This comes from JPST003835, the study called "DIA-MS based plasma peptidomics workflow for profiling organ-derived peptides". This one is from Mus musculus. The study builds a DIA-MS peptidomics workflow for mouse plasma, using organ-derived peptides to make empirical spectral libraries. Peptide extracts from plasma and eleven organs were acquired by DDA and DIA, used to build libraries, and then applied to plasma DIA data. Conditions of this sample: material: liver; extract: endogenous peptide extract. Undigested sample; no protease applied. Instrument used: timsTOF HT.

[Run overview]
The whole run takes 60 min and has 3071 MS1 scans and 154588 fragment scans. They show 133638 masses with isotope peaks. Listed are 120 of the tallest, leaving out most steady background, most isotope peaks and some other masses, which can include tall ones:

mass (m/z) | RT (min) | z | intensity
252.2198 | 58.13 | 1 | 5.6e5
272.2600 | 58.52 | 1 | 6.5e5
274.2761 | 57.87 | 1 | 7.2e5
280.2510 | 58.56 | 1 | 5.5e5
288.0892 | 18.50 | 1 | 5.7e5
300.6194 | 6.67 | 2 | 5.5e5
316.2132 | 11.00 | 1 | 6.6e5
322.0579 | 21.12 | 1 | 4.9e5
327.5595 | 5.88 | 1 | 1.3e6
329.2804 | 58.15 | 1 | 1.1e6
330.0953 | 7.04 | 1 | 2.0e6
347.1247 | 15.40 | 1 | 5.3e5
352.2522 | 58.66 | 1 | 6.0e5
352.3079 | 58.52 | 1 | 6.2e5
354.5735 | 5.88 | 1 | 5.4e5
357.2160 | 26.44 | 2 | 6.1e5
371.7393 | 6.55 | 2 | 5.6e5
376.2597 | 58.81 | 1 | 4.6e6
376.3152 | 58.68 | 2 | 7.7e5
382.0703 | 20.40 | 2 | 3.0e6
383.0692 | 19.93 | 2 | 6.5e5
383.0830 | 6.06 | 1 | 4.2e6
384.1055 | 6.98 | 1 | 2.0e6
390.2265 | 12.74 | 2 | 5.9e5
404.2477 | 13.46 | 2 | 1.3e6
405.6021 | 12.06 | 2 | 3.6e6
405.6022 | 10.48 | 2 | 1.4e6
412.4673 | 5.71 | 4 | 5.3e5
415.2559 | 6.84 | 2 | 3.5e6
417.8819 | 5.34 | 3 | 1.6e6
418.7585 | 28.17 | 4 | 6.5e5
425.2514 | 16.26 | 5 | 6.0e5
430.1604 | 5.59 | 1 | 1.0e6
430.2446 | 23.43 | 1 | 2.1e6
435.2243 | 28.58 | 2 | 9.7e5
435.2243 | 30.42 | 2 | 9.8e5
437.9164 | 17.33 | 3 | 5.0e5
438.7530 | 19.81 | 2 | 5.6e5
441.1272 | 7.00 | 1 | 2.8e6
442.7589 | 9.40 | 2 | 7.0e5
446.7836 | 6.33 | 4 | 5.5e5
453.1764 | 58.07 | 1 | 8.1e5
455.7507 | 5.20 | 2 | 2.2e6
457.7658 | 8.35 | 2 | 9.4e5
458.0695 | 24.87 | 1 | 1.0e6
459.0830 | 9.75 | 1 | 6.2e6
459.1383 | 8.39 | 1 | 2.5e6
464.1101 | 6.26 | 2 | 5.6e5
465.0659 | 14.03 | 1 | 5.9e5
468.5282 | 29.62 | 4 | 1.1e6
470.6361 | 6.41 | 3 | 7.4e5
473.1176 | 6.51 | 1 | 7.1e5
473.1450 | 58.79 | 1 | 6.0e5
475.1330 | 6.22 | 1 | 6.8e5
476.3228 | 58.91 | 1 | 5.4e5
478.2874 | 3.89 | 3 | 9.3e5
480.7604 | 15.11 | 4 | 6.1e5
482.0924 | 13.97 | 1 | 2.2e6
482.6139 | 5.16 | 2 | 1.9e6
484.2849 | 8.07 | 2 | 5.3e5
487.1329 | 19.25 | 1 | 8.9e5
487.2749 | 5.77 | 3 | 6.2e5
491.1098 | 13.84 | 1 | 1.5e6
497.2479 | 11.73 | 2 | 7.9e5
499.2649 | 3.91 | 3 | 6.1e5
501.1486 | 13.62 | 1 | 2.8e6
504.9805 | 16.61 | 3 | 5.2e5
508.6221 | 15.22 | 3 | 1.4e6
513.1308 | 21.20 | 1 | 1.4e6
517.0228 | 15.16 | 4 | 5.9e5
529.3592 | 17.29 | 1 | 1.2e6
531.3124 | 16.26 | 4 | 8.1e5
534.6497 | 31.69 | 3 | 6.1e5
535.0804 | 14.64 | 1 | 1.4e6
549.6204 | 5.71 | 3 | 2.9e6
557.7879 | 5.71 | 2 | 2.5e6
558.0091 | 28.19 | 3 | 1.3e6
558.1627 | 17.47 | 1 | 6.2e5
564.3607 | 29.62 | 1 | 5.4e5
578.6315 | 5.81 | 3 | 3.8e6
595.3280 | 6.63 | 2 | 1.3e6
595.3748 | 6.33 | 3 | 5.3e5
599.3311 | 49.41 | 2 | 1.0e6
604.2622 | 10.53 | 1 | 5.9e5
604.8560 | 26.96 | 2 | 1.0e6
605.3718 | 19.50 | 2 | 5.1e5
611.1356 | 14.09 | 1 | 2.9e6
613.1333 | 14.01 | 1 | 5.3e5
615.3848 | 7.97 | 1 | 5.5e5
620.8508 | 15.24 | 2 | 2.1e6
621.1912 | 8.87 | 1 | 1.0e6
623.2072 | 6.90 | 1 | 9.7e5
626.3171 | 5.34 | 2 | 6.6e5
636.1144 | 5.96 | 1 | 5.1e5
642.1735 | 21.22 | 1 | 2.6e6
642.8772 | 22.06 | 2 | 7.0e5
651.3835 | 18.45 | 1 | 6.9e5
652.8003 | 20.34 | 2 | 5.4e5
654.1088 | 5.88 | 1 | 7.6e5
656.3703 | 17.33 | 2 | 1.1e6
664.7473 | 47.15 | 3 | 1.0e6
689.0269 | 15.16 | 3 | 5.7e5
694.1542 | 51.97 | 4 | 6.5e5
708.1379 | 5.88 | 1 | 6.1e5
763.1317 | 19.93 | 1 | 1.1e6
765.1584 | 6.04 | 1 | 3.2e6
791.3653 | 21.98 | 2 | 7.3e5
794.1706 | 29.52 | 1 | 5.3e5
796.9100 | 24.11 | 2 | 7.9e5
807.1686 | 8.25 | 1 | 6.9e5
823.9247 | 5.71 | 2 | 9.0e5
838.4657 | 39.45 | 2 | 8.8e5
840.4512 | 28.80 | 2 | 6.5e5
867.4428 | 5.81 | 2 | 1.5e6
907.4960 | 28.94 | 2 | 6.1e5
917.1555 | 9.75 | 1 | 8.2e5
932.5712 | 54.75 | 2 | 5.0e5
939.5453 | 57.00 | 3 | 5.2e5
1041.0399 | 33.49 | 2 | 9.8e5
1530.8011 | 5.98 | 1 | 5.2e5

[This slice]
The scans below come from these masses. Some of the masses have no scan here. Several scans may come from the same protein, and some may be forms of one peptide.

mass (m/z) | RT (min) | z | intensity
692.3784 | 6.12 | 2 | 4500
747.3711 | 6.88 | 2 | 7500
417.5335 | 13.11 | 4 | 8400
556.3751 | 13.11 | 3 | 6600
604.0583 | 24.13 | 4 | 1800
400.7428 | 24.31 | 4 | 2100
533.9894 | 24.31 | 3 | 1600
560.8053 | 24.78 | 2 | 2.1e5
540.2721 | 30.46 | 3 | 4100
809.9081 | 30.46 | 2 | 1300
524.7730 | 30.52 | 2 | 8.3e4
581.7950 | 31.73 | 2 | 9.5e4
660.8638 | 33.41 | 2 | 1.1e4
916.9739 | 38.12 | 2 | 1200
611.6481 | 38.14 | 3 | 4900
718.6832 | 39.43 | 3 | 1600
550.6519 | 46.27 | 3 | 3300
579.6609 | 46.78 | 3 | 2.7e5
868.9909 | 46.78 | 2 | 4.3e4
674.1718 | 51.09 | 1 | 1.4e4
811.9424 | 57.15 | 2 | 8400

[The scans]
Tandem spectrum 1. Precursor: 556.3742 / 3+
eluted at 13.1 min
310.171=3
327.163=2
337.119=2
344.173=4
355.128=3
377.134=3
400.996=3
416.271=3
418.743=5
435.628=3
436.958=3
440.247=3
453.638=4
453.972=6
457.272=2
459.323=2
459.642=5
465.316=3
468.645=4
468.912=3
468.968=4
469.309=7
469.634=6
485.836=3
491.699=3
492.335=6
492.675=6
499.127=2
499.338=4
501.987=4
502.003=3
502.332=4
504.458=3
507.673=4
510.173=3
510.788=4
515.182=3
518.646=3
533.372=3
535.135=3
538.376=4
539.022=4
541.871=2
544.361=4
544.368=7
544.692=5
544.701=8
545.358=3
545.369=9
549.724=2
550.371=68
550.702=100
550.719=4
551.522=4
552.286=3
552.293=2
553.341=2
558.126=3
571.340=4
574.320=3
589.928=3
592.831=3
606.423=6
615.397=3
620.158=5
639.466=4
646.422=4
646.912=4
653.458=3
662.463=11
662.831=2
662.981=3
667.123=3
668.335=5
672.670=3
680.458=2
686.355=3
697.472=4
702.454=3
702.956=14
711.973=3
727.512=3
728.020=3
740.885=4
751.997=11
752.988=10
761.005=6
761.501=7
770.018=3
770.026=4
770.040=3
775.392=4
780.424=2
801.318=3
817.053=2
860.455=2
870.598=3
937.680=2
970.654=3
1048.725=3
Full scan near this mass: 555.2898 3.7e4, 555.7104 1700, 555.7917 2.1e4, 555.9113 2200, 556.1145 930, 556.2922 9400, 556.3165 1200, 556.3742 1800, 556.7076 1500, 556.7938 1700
Matched peaks:
y7	870.598
y11++	662.463
y13++ +SK	770.026
b4	457.272
b13++	761.005
b3-NH3	327.163
b4-NH3	440.247
b5-NH3	553.341
b11-NH3++	646.422
b12-H2O++	702.454
b12-NH3++	702.956
b13-H2O++	751.997
p-H2O+++	550.371
p-NH3+++	550.702
b13++ isotope	761.501
Ranking:
1) QSKILKVIRKNIVK [90%]
From: Heat shock protein HSP 90-beta (Hsp90ab1, P11499) (or a close relative)

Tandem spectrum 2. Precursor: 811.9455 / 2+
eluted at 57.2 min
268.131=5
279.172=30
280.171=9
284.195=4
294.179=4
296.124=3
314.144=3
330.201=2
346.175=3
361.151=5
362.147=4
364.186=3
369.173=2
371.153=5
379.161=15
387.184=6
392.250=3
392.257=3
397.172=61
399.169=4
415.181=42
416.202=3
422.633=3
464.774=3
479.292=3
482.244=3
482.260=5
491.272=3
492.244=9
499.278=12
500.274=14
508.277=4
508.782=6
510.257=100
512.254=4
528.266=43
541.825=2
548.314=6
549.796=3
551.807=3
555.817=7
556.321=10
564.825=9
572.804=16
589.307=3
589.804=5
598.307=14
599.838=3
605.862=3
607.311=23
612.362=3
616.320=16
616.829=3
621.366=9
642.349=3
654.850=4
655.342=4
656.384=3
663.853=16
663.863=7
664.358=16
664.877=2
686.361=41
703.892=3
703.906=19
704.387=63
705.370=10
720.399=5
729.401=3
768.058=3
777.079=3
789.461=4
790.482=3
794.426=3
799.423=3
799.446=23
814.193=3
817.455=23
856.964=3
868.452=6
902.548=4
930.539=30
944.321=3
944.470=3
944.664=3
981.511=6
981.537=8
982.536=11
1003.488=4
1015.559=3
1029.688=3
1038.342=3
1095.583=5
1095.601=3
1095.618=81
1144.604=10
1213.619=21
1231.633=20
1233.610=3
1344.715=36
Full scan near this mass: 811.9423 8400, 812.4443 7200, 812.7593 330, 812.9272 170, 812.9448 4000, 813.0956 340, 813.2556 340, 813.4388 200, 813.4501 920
Matched peaks:
y2 +LF	279.172
y3 +L	392.257
y5 +YS	642.349
y9	1095.618
y9++	548.314
y12++ +PTI	703.906
b4	415.181
b5 +I	528.266
b8 +PSR	868.452
b9 +L	981.537
b9++	491.272
b10 +Y	1144.604
b10++	572.804
b11 +S	1231.633
b11++	616.320
b12 +L	1344.715
b13++ +L	729.401
b3-H2O	296.124
b4-H2O	397.172
b5-H2O	510.257
b6-H2O	607.311
b11-H2O	1213.619
b12-H2O++	663.853
b13-H2O++	720.399
a5	500.274
internal LYS-H2O	346.175
internal LYS	364.186
b12-H2O++ isotope	664.358
Ranking:
1) (+42.01)-SSPTIPSRLYSLLF [99%]
From: Cytochrome b-c1 complex subunit 9 (Uqcr10, Q8R1I1)

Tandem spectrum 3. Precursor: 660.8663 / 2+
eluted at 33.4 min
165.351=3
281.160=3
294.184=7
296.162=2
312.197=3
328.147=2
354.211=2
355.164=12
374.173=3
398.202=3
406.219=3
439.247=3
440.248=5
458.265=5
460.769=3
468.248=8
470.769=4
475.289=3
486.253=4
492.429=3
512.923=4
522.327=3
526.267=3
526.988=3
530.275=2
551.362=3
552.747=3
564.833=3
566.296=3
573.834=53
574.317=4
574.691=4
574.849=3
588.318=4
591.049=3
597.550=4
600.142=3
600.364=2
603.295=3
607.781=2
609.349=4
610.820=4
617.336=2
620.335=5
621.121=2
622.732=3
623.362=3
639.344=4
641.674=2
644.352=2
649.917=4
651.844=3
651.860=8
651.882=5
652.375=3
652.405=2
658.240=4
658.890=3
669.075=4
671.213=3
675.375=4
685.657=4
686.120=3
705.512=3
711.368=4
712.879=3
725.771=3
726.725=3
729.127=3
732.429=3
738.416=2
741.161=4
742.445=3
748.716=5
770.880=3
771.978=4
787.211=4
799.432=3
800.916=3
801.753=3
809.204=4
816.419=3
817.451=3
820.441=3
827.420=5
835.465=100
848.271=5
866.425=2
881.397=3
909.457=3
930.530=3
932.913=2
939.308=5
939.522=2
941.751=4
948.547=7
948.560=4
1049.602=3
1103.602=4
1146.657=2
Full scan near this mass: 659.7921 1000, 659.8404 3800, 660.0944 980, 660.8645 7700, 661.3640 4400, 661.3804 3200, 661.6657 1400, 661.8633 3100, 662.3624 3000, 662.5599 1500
Matched peaks:
y6	738.416
y7 +P	835.465
y8 +I	948.547
y9 +T	1049.602
y10 +P	1146.657
y10++	573.834
y11++ +S	617.336
b5	486.253
b9	939.522
y7-H2O	817.451
y8-H2O	930.530
y10-H2O++	564.833
b4-H2O	355.164
b5-H2O	468.248
p-H2O++	651.860
internal PTIPSR	652.375
Ranking:
1) SSPTIPSRLYSL [99%]
From: Cytochrome b-c1 complex subunit 9 (Uqcr10, Q8R1I1)

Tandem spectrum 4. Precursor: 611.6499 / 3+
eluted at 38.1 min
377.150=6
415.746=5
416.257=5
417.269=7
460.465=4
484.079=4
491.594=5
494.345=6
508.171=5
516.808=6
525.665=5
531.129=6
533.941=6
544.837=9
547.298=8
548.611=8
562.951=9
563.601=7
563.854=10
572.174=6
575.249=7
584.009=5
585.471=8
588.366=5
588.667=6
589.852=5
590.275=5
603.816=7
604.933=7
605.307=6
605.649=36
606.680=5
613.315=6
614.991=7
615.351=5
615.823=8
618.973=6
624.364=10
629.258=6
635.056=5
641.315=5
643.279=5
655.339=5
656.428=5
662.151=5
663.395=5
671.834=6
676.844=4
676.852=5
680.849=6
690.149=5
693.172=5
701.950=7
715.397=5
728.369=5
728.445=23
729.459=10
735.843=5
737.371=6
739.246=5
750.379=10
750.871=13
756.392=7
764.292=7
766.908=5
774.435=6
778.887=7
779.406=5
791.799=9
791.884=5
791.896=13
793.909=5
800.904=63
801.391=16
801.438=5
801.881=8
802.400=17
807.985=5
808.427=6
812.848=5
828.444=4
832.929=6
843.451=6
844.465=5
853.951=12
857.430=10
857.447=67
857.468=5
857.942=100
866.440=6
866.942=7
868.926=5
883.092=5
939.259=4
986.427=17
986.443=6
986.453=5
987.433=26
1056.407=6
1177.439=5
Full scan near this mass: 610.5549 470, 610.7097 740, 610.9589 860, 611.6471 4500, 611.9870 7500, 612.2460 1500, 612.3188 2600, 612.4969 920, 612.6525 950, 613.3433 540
Matched peaks:
b7	756.392
b9 +DD	986.443
b12++ +PRL	676.844
b13++ +F	750.379
b14++ +T	800.904
b15++ +L	857.447
y7-NH3++	415.746
y13-H2O++	808.427
b14-H2O++	791.896
p-H2O+++	605.649
b15++ isotope	857.942
Ranking:
1) AGAVRDWDDPRLFTLT [90%]
From: Glutamine--tRNA ligase (Qars1, Q8BML9)

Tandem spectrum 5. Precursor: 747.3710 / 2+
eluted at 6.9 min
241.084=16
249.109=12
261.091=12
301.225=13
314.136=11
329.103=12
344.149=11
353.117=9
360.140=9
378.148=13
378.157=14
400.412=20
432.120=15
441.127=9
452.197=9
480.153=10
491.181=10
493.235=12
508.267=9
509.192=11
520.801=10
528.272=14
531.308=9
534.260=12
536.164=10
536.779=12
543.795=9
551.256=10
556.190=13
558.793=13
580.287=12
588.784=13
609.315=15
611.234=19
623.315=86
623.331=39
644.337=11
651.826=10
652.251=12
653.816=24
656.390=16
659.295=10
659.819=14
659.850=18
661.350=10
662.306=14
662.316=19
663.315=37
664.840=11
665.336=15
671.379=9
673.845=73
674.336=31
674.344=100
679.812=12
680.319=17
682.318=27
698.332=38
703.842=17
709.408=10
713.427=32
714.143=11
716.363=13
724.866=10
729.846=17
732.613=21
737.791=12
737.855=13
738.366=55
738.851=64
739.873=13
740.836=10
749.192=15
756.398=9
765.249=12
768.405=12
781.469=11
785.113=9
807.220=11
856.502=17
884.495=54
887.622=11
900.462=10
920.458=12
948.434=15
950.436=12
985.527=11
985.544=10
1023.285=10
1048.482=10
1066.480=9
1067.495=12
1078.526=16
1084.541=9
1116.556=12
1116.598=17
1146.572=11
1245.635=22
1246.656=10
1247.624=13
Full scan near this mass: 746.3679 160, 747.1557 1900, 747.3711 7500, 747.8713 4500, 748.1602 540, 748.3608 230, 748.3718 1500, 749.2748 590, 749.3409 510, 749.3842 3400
Matched peaks:
y2 +TE	249.109
y3 +E	378.148
y4 +M	509.192
y9	1066.480
y11++ +KE	662.316
b6	671.379
b8 +NV	884.495
b9 +T	985.544
b10 +M	1116.598
b10++	558.793
b11 +E	1245.635
b11++	623.315
b12++ +T	673.845
y3-H2O	360.140
y4-H2O	491.181
y9-H2O	1048.482
b7-NH3	768.405
b12-H2O++	664.840
b12-NH3++	665.336
a8	856.502
p-H2O++	738.366
p-NH3++	738.851
b12++ isotope	674.344
Ranking:
1) VAKESRNVTMETE [99%]
From: Signal recognition particle 9 kDa protein (Srp9, P49962)

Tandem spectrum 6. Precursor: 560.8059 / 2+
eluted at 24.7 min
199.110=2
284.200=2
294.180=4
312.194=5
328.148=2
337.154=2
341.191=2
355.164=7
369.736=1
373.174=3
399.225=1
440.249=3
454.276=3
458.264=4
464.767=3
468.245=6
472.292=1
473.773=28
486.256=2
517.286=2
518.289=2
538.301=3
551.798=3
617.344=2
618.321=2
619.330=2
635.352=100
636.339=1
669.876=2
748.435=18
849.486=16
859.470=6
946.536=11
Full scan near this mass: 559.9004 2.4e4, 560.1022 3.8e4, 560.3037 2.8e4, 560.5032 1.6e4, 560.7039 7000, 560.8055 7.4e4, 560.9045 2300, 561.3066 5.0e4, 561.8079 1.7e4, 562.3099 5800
Compared with scan 3, the neutral mass is about 200.12 Da lighter. Recurring here: that scan's b5. Shifted by that mass: scan 3's y6 to 538.301 (y4 here), y7 to 635.352 (y5 here), y8 to 748.435 (y6 here), y9 to 849.486 (y7 here), y10 to 946.536 (y8 here).
Matched peaks:
y4	538.301
y5 +P	635.352
y6 +I	748.435
y7 +T	849.486
y8 +P	946.536
y8++	473.773
y9++ +S	517.286
b4	373.174
b5 +I	486.256
y5-H2O	617.344
y5-NH3	618.321
y8-H2O++	464.767
b4-H2O	355.164
b5-H2O	468.245
a5	458.264
p-H2O++	551.798
internal PT	199.110
internal PTI-H2O	294.180
internal PTI	312.194
internal PSR	341.191
internal SPTI	399.225
internal IPSR	454.276
Ranking:
1) SSPTIPSRLY [99%]
From: Cytochrome b-c1 complex subunit 9 (Uqcr10, Q8R1I1)

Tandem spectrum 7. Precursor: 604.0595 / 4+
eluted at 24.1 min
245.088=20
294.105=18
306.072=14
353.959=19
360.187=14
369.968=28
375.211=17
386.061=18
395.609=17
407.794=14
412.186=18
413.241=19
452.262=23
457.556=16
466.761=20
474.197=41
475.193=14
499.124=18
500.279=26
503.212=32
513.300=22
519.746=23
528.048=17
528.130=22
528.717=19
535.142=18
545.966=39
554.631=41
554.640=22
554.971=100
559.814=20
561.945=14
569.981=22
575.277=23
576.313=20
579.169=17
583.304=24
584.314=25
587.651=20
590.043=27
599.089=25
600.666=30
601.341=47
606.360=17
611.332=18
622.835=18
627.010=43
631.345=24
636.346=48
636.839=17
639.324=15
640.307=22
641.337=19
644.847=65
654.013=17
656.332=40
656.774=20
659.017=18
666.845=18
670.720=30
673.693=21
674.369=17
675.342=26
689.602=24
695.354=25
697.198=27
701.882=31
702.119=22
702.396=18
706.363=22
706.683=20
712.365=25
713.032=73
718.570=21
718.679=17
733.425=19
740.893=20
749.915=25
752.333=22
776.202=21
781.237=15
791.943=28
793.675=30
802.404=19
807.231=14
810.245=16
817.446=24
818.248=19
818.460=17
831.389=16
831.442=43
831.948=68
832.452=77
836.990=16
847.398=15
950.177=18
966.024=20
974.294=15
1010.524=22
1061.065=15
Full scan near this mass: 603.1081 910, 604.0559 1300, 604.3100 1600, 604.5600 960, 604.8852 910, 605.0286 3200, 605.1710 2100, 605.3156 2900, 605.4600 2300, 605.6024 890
Matched peaks:
y6	752.333
y14++	831.389
b11++	576.313
b12++ +H	644.847
b14++ +PL	749.915
b14+++	500.279
b15++ +Y	831.442
b15+++	554.631
b18++ +PFN	1010.524
b19+++ +D	712.365
b12-NH3++	636.346
b15++ isotope	831.948
b15++ 2nd isotope	832.452
Ranking:
1) VDGKRVPRDAGHPLYPFNDPY [80%]
From: Aldo-keto reductase family 1 member A1 (Akr1a1, Q9JII6), if the peptide is right

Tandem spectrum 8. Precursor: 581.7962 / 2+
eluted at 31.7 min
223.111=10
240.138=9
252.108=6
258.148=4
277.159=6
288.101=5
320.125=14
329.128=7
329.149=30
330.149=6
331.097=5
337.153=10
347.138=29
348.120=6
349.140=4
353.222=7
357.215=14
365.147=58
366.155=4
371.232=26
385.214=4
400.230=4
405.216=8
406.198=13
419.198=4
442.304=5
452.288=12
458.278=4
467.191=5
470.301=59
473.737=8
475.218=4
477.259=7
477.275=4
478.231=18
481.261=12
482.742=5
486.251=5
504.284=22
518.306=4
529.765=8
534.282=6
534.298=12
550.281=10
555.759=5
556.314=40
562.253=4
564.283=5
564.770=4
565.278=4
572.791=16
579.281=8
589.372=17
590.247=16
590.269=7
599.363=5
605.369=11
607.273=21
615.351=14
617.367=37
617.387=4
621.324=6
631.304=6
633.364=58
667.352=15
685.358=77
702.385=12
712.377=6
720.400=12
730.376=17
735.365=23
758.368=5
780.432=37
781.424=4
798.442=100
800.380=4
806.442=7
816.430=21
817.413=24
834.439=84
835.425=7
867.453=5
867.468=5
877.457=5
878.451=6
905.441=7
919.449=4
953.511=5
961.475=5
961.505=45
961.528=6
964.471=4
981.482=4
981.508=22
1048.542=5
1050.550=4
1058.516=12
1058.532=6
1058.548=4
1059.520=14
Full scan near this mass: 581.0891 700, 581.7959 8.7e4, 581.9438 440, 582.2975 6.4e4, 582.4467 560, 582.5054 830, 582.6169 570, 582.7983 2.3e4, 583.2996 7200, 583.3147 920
Matched peaks:
y2 +FY	329.149
y4 +KV	556.314
y5 +E	685.358
y6 +L	798.442
y7 +Y	961.505
y7++	481.261
y8 +S	1048.542
b3 +NSY	365.147
b4 +L	478.231
b5 +E	607.273
b6 +K	735.365
b7 +V	834.439
b8 +F	981.508
y5-H2O	667.352
y6-H2O	780.432
b3-H2O	347.138
b3-NH3	348.120
b5-NH3	590.247
b7-H2O	816.430
b7-NH3	817.413
b8-NH3++	482.742
a3	337.153
a5	579.281
a7	806.442
a8	953.511
p-H2O++	572.791
internal EK	258.148
internal LEK-H2O	353.222
internal EKV	357.215
internal LEK	371.232
internal YLE	406.198
internal LEKV	470.301
internal EKVF	504.284
internal YLEK	534.298
Ranking:
1) NSYLEKVFY [99%]
From: L-gulonolactone oxidase (Gulo, P58710)

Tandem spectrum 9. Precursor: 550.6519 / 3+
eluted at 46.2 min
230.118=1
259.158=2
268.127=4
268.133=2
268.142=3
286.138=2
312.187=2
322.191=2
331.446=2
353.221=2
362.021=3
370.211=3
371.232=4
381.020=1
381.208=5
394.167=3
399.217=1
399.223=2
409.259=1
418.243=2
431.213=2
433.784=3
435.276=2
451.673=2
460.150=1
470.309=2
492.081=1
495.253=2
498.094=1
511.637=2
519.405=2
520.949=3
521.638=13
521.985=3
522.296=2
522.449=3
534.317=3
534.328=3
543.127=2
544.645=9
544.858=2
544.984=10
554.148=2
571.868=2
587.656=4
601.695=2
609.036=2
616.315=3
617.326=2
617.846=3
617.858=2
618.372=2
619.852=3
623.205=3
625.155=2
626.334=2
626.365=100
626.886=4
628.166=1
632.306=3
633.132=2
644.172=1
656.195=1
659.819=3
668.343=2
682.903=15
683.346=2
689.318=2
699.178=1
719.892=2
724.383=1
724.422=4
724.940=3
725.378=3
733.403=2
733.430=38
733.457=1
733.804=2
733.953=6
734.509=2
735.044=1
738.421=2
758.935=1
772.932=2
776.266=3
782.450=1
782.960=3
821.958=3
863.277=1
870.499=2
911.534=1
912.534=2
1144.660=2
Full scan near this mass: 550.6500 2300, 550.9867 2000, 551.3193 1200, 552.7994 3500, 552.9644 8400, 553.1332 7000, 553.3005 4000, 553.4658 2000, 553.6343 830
Matched peaks:
y2 +FR	322.191
y3 +L	435.276
y7	911.534
y8++ +R	534.317
y10++ +PS	626.365
y11++ +I	682.903
y12++ +T	733.430
y13+++ +P	521.638
b3 +SPT	286.138
b4 +I	399.223
b7++ +PSR	370.211
b13++	738.421
y3-NH3	418.243
y5-NH3	618.372
y10-NH3++	617.846
y12-H2O++	724.422
b3-H2O	268.127
b4-H2O	381.208
a4	371.232
p-H2O+++	544.645
p-NH3+++	544.984
Ranking:
1) SPTIPSRLYSLLFR [99%]
From: Cytochrome b-c1 complex subunit 9 (Uqcr10, Q8R1I1)

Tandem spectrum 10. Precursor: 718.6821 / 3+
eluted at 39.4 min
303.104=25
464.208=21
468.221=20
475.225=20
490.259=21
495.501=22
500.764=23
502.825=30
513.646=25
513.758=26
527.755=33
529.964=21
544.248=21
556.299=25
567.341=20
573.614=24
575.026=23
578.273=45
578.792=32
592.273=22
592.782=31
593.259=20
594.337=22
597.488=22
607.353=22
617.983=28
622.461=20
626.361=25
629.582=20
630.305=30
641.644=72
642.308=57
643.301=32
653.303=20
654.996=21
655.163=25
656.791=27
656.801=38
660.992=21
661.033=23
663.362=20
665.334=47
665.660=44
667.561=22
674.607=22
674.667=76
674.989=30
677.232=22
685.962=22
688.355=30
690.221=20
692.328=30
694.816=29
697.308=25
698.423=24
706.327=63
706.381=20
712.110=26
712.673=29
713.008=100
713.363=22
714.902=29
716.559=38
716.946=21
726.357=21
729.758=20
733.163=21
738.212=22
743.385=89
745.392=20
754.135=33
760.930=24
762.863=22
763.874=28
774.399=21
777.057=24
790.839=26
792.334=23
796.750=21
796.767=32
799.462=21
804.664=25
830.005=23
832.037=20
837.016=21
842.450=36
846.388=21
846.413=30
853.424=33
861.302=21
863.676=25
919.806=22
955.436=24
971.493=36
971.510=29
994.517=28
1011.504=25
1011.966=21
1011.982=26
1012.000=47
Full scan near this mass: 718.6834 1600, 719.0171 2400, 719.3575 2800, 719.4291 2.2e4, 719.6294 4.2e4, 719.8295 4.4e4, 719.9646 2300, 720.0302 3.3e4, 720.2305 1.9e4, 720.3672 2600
Matched peaks:
y6	630.305
y7 +L	743.385
y8 +V	842.450
y9 +E	971.493
y17+++	617.983
b2 +(+42.01)-ME	303.104
b8	955.436
b9++ +V	527.755
b10++ +E	592.273
b11++ +E	656.791
b12++ +V	706.327
b13++ +L	762.863
b18++	1011.504
y7-NH3	726.357
y12-NH3++	642.308
p-H2O+++	712.673
p-NH3+++	713.008
b18++ isotope	1012.000
Ranking:
1) (+42.01)-MENAHTKTVEEVLGHFGVN [90%]
From: Sarcoplasmic/endoplasmic reticulum calcium ATPase 2 (Atp2a2, O55143)

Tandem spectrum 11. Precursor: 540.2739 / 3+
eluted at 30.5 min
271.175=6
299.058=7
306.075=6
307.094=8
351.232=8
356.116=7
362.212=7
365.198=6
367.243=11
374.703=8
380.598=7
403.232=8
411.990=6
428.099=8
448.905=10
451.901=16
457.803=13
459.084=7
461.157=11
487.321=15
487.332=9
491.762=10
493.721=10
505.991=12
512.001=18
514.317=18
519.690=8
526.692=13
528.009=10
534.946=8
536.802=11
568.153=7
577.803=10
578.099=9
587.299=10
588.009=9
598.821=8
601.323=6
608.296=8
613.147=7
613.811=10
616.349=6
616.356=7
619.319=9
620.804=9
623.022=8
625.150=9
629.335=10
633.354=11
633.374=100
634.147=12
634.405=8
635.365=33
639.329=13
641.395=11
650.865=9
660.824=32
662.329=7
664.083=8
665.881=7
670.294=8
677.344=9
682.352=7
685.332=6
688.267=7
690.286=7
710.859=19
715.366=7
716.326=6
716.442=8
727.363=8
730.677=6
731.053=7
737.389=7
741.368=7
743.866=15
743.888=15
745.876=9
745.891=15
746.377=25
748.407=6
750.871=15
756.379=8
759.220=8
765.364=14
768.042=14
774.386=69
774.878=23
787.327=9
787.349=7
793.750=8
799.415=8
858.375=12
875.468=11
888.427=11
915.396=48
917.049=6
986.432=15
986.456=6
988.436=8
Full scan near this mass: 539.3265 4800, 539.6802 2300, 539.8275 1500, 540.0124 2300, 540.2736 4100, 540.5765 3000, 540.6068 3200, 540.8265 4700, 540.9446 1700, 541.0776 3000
Matched peaks:
y5	633.374
y6 +D	748.407
y6++	374.703
y10++	660.824
y12++ +AV	745.876
y13++ +G	774.386
b7	756.379
b9 +DD	986.432
b9++	493.721
y3-H2O	362.212
y5-NH3	616.349
b13-H2O++	741.368
internal PRLF	514.317
Ranking:
1) AGAVRDWDDPRLFT [90%]
From: Glutamine--tRNA ligase (Qars1, Q8BML9)

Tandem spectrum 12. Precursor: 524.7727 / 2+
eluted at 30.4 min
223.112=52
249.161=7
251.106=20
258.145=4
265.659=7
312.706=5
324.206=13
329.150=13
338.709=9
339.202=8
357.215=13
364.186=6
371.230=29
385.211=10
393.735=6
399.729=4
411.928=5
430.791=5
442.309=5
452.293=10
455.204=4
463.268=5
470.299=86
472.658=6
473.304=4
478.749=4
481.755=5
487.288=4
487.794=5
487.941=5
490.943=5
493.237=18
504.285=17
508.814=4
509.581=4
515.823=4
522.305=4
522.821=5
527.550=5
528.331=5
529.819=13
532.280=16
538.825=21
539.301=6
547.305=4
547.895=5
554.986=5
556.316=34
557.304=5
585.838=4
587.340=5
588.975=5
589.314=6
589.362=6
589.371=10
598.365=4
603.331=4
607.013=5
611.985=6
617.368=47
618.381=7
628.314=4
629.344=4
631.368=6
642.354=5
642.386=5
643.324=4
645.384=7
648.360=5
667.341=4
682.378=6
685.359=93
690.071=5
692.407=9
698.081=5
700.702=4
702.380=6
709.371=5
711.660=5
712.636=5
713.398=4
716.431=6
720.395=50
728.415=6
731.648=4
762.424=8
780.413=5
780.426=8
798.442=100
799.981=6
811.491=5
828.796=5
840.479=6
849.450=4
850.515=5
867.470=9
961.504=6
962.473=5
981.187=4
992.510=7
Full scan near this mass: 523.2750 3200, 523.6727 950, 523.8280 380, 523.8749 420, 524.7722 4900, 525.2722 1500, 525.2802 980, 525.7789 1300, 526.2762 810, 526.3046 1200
Compared with scan 8, this peptide measures about 114.05 Da lighter. Shared peaks include that scan's y2, y4, y5, y6 and y7. Shifted by that mass: scan 8's b3 to 251.106 (b2 here), b4 to 364.186 (b3 here), b5 to 493.237 (b4 here), b7 to 720.395 (b6 here), b8 to 867.470 (b7 here).
Matched peaks:
y2 +FY	329.150
y4 +KV	556.316
y5 +E	685.359
y6 +L	798.442
y6++	399.729
y7 +Y	961.504
b2 +SY	251.106
b3 +L	364.186
b4 +E	493.237
b6 +KV	720.395
b7 +F	867.470
y5-H2O	667.341
y6-H2O	780.426
b6-H2O	702.380
b7-H2O	849.450
a2	223.112
internal EKV-H2O	339.202
internal EKV	357.215
internal LEK	371.230
internal LEKV	470.299
internal EKVF	504.285
Ranking:
1) SYLEKVFY [99%]
From: L-gulonolactone oxidase (Gulo, P58710)

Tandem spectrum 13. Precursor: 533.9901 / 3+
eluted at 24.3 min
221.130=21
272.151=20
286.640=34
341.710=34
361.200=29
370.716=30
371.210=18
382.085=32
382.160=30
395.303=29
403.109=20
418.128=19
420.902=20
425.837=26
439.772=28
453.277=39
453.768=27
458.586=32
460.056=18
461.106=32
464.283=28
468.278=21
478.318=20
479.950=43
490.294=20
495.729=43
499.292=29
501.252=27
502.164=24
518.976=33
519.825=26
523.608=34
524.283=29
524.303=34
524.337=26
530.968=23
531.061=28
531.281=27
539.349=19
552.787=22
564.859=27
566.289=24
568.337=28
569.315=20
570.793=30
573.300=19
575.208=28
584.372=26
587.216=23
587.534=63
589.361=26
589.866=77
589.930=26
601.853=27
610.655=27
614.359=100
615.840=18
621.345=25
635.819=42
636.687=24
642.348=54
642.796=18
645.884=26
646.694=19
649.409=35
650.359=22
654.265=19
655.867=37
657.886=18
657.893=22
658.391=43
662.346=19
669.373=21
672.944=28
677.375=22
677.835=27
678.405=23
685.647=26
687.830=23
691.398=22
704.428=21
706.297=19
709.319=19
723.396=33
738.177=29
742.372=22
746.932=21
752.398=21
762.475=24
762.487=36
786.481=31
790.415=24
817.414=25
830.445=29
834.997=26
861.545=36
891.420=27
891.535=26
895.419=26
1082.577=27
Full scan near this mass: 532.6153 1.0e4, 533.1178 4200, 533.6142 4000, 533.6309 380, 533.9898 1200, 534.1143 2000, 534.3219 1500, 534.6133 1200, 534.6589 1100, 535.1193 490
Matched peaks:
y6	649.409
y7 +L	762.487
y8 +V	861.545
b5	642.348
b10++	589.361
b11++ +H	657.893
b6-H2O++	361.200
b9-NH3++	524.303
Ranking:
1) RGYKHPVLLLHPLG [90%]
From: Bifunctional 3'-phosphoadenosine 5'-phosphosulfate synthase 2 (Papss2, O88428)

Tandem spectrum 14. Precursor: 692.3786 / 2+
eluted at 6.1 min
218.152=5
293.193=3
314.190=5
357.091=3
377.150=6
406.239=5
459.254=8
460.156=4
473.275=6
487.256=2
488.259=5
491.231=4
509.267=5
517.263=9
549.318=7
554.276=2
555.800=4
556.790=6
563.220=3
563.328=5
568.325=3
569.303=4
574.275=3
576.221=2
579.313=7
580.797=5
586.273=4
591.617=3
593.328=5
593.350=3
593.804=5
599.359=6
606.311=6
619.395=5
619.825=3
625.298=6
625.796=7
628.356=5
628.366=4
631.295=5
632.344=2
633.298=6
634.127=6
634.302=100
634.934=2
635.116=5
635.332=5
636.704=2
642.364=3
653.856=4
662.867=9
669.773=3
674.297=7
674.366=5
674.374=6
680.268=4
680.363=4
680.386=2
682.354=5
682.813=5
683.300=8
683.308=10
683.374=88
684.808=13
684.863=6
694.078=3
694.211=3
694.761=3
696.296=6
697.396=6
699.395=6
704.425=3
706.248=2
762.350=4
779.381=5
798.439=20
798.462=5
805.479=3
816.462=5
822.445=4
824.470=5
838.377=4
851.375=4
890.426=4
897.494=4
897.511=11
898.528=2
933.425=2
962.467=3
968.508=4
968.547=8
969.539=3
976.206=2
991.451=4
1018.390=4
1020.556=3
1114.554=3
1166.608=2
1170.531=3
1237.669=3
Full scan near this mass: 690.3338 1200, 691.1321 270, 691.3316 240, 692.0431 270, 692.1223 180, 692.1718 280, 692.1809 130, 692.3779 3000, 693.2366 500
Matched peaks:
y2 +AK	218.152
y4 +TS	406.239
y5 +Y	569.303
y6 +K	697.396
y7 +T	798.439
y8 +V	897.511
y9 +A	968.547
y11++ +TK	599.359
b5	487.256
b11	1166.608
y6-NH3	680.363
y12-NH3	1237.669
p-H2O++	683.374
Ranking:
1) EGTKAVTKYTSAK [99%]
From: Histone H2B type 1-K (H2bc12, Q8CGP1) (or a close relative)

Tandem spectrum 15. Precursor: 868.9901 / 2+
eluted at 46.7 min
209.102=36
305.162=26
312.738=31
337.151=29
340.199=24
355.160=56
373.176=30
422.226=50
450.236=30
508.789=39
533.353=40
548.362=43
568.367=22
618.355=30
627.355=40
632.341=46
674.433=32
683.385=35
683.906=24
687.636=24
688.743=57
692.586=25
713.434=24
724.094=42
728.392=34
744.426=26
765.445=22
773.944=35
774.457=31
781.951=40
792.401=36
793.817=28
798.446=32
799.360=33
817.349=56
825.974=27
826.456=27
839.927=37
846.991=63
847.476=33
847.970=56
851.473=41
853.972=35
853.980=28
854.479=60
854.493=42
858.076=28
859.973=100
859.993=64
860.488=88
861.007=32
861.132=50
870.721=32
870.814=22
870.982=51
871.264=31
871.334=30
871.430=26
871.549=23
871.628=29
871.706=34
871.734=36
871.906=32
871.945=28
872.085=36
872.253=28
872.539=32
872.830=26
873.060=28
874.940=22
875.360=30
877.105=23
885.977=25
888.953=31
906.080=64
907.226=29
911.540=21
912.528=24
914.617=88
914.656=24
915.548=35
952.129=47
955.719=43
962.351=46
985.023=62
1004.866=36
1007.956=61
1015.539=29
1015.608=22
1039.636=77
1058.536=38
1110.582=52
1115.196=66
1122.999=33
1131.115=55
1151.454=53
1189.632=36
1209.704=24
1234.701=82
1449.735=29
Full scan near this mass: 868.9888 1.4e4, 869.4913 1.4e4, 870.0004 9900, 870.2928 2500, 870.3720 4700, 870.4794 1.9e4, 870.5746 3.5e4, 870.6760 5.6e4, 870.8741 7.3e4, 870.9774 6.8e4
Matched peaks:
y4	548.362
y6 +YS	798.446
y7 +L	911.540
y13++	781.951
b4	373.176
b8	826.456
b11 +LYS	1189.632
y2-NH3	305.162
y5-NH3	618.355
y10-NH3	1234.701
b4-H2O	355.160
p-H2O++	859.993
p-NH3++	860.488
Ranking:
1) SSPTIPSRLYSLLFR [90%]
From: Cytochrome b-c1 complex subunit 9 (Uqcr10, Q8R1I1)

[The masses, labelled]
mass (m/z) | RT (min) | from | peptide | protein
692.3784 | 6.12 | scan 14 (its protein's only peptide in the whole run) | EGTKAVTKYTSAK | H2bc12 (or a close relative) (rests on one peptide)
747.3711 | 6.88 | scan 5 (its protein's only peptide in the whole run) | VAKESRNVTMETE | Srp9 (rests on one peptide)
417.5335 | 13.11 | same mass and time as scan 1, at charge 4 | QSKILKVIRKNIVK | Hsp90ab1 (or a close relative)
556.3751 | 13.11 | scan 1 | QSKILKVIRKNIVK | Hsp90ab1 (or a close relative)
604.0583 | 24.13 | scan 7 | VDGKRVPRDAGHPLYPFNDPY (uncertain) | Akr1a1, if the peptide is right
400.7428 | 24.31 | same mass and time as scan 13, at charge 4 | RGYKHPVLLLHPLG | Papss2
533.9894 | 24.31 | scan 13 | RGYKHPVLLLHPLG | Papss2
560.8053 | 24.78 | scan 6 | SSPTIPSRLY | Uqcr10
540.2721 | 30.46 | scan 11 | AGAVRDWDDPRLFT | Qars1
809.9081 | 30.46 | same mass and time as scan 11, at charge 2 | AGAVRDWDDPRLFT | Qars1
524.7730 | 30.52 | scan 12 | SYLEKVFY | Gulo
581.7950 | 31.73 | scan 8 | NSYLEKVFY | Gulo
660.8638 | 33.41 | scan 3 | SSPTIPSRLYSL | Uqcr10
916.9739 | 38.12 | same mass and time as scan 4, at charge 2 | AGAVRDWDDPRLFTLT | Qars1
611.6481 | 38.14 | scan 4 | AGAVRDWDDPRLFTLT | Qars1
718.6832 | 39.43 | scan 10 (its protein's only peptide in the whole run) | (+42.01)-MENAHTKTVEEVLGHFGVN | Atp2a2 (rests on one peptide)
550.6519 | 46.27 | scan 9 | SPTIPSRLYSLLFR | Uqcr10
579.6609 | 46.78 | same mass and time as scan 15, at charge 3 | SSPTIPSRLYSLLFR | Uqcr10
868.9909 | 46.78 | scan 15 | SSPTIPSRLYSLLFR | Uqcr10
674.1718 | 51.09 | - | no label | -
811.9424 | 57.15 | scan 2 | (+42.01)-SSPTIPSRLYSLLF | Uqcr10

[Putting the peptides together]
- Scans 2, 3, 6, 9 and 15: 5 peptides of Cytochrome b-c1 complex subunit 9 (Uqcr10, Q8R1I1). These scans cover residues 2-16 of its 64 residues.
- Scans 4 and 11: 2 peptides of Glutamine--tRNA ligase (Qars1, Q8BML9). These scans cover residues 505-520 of its 775 residues.
- Scans 8 and 12: 2 peptides of L-gulonolactone oxidase (Gulo, P58710). These scans cover residues 432-440 of its 440 residues.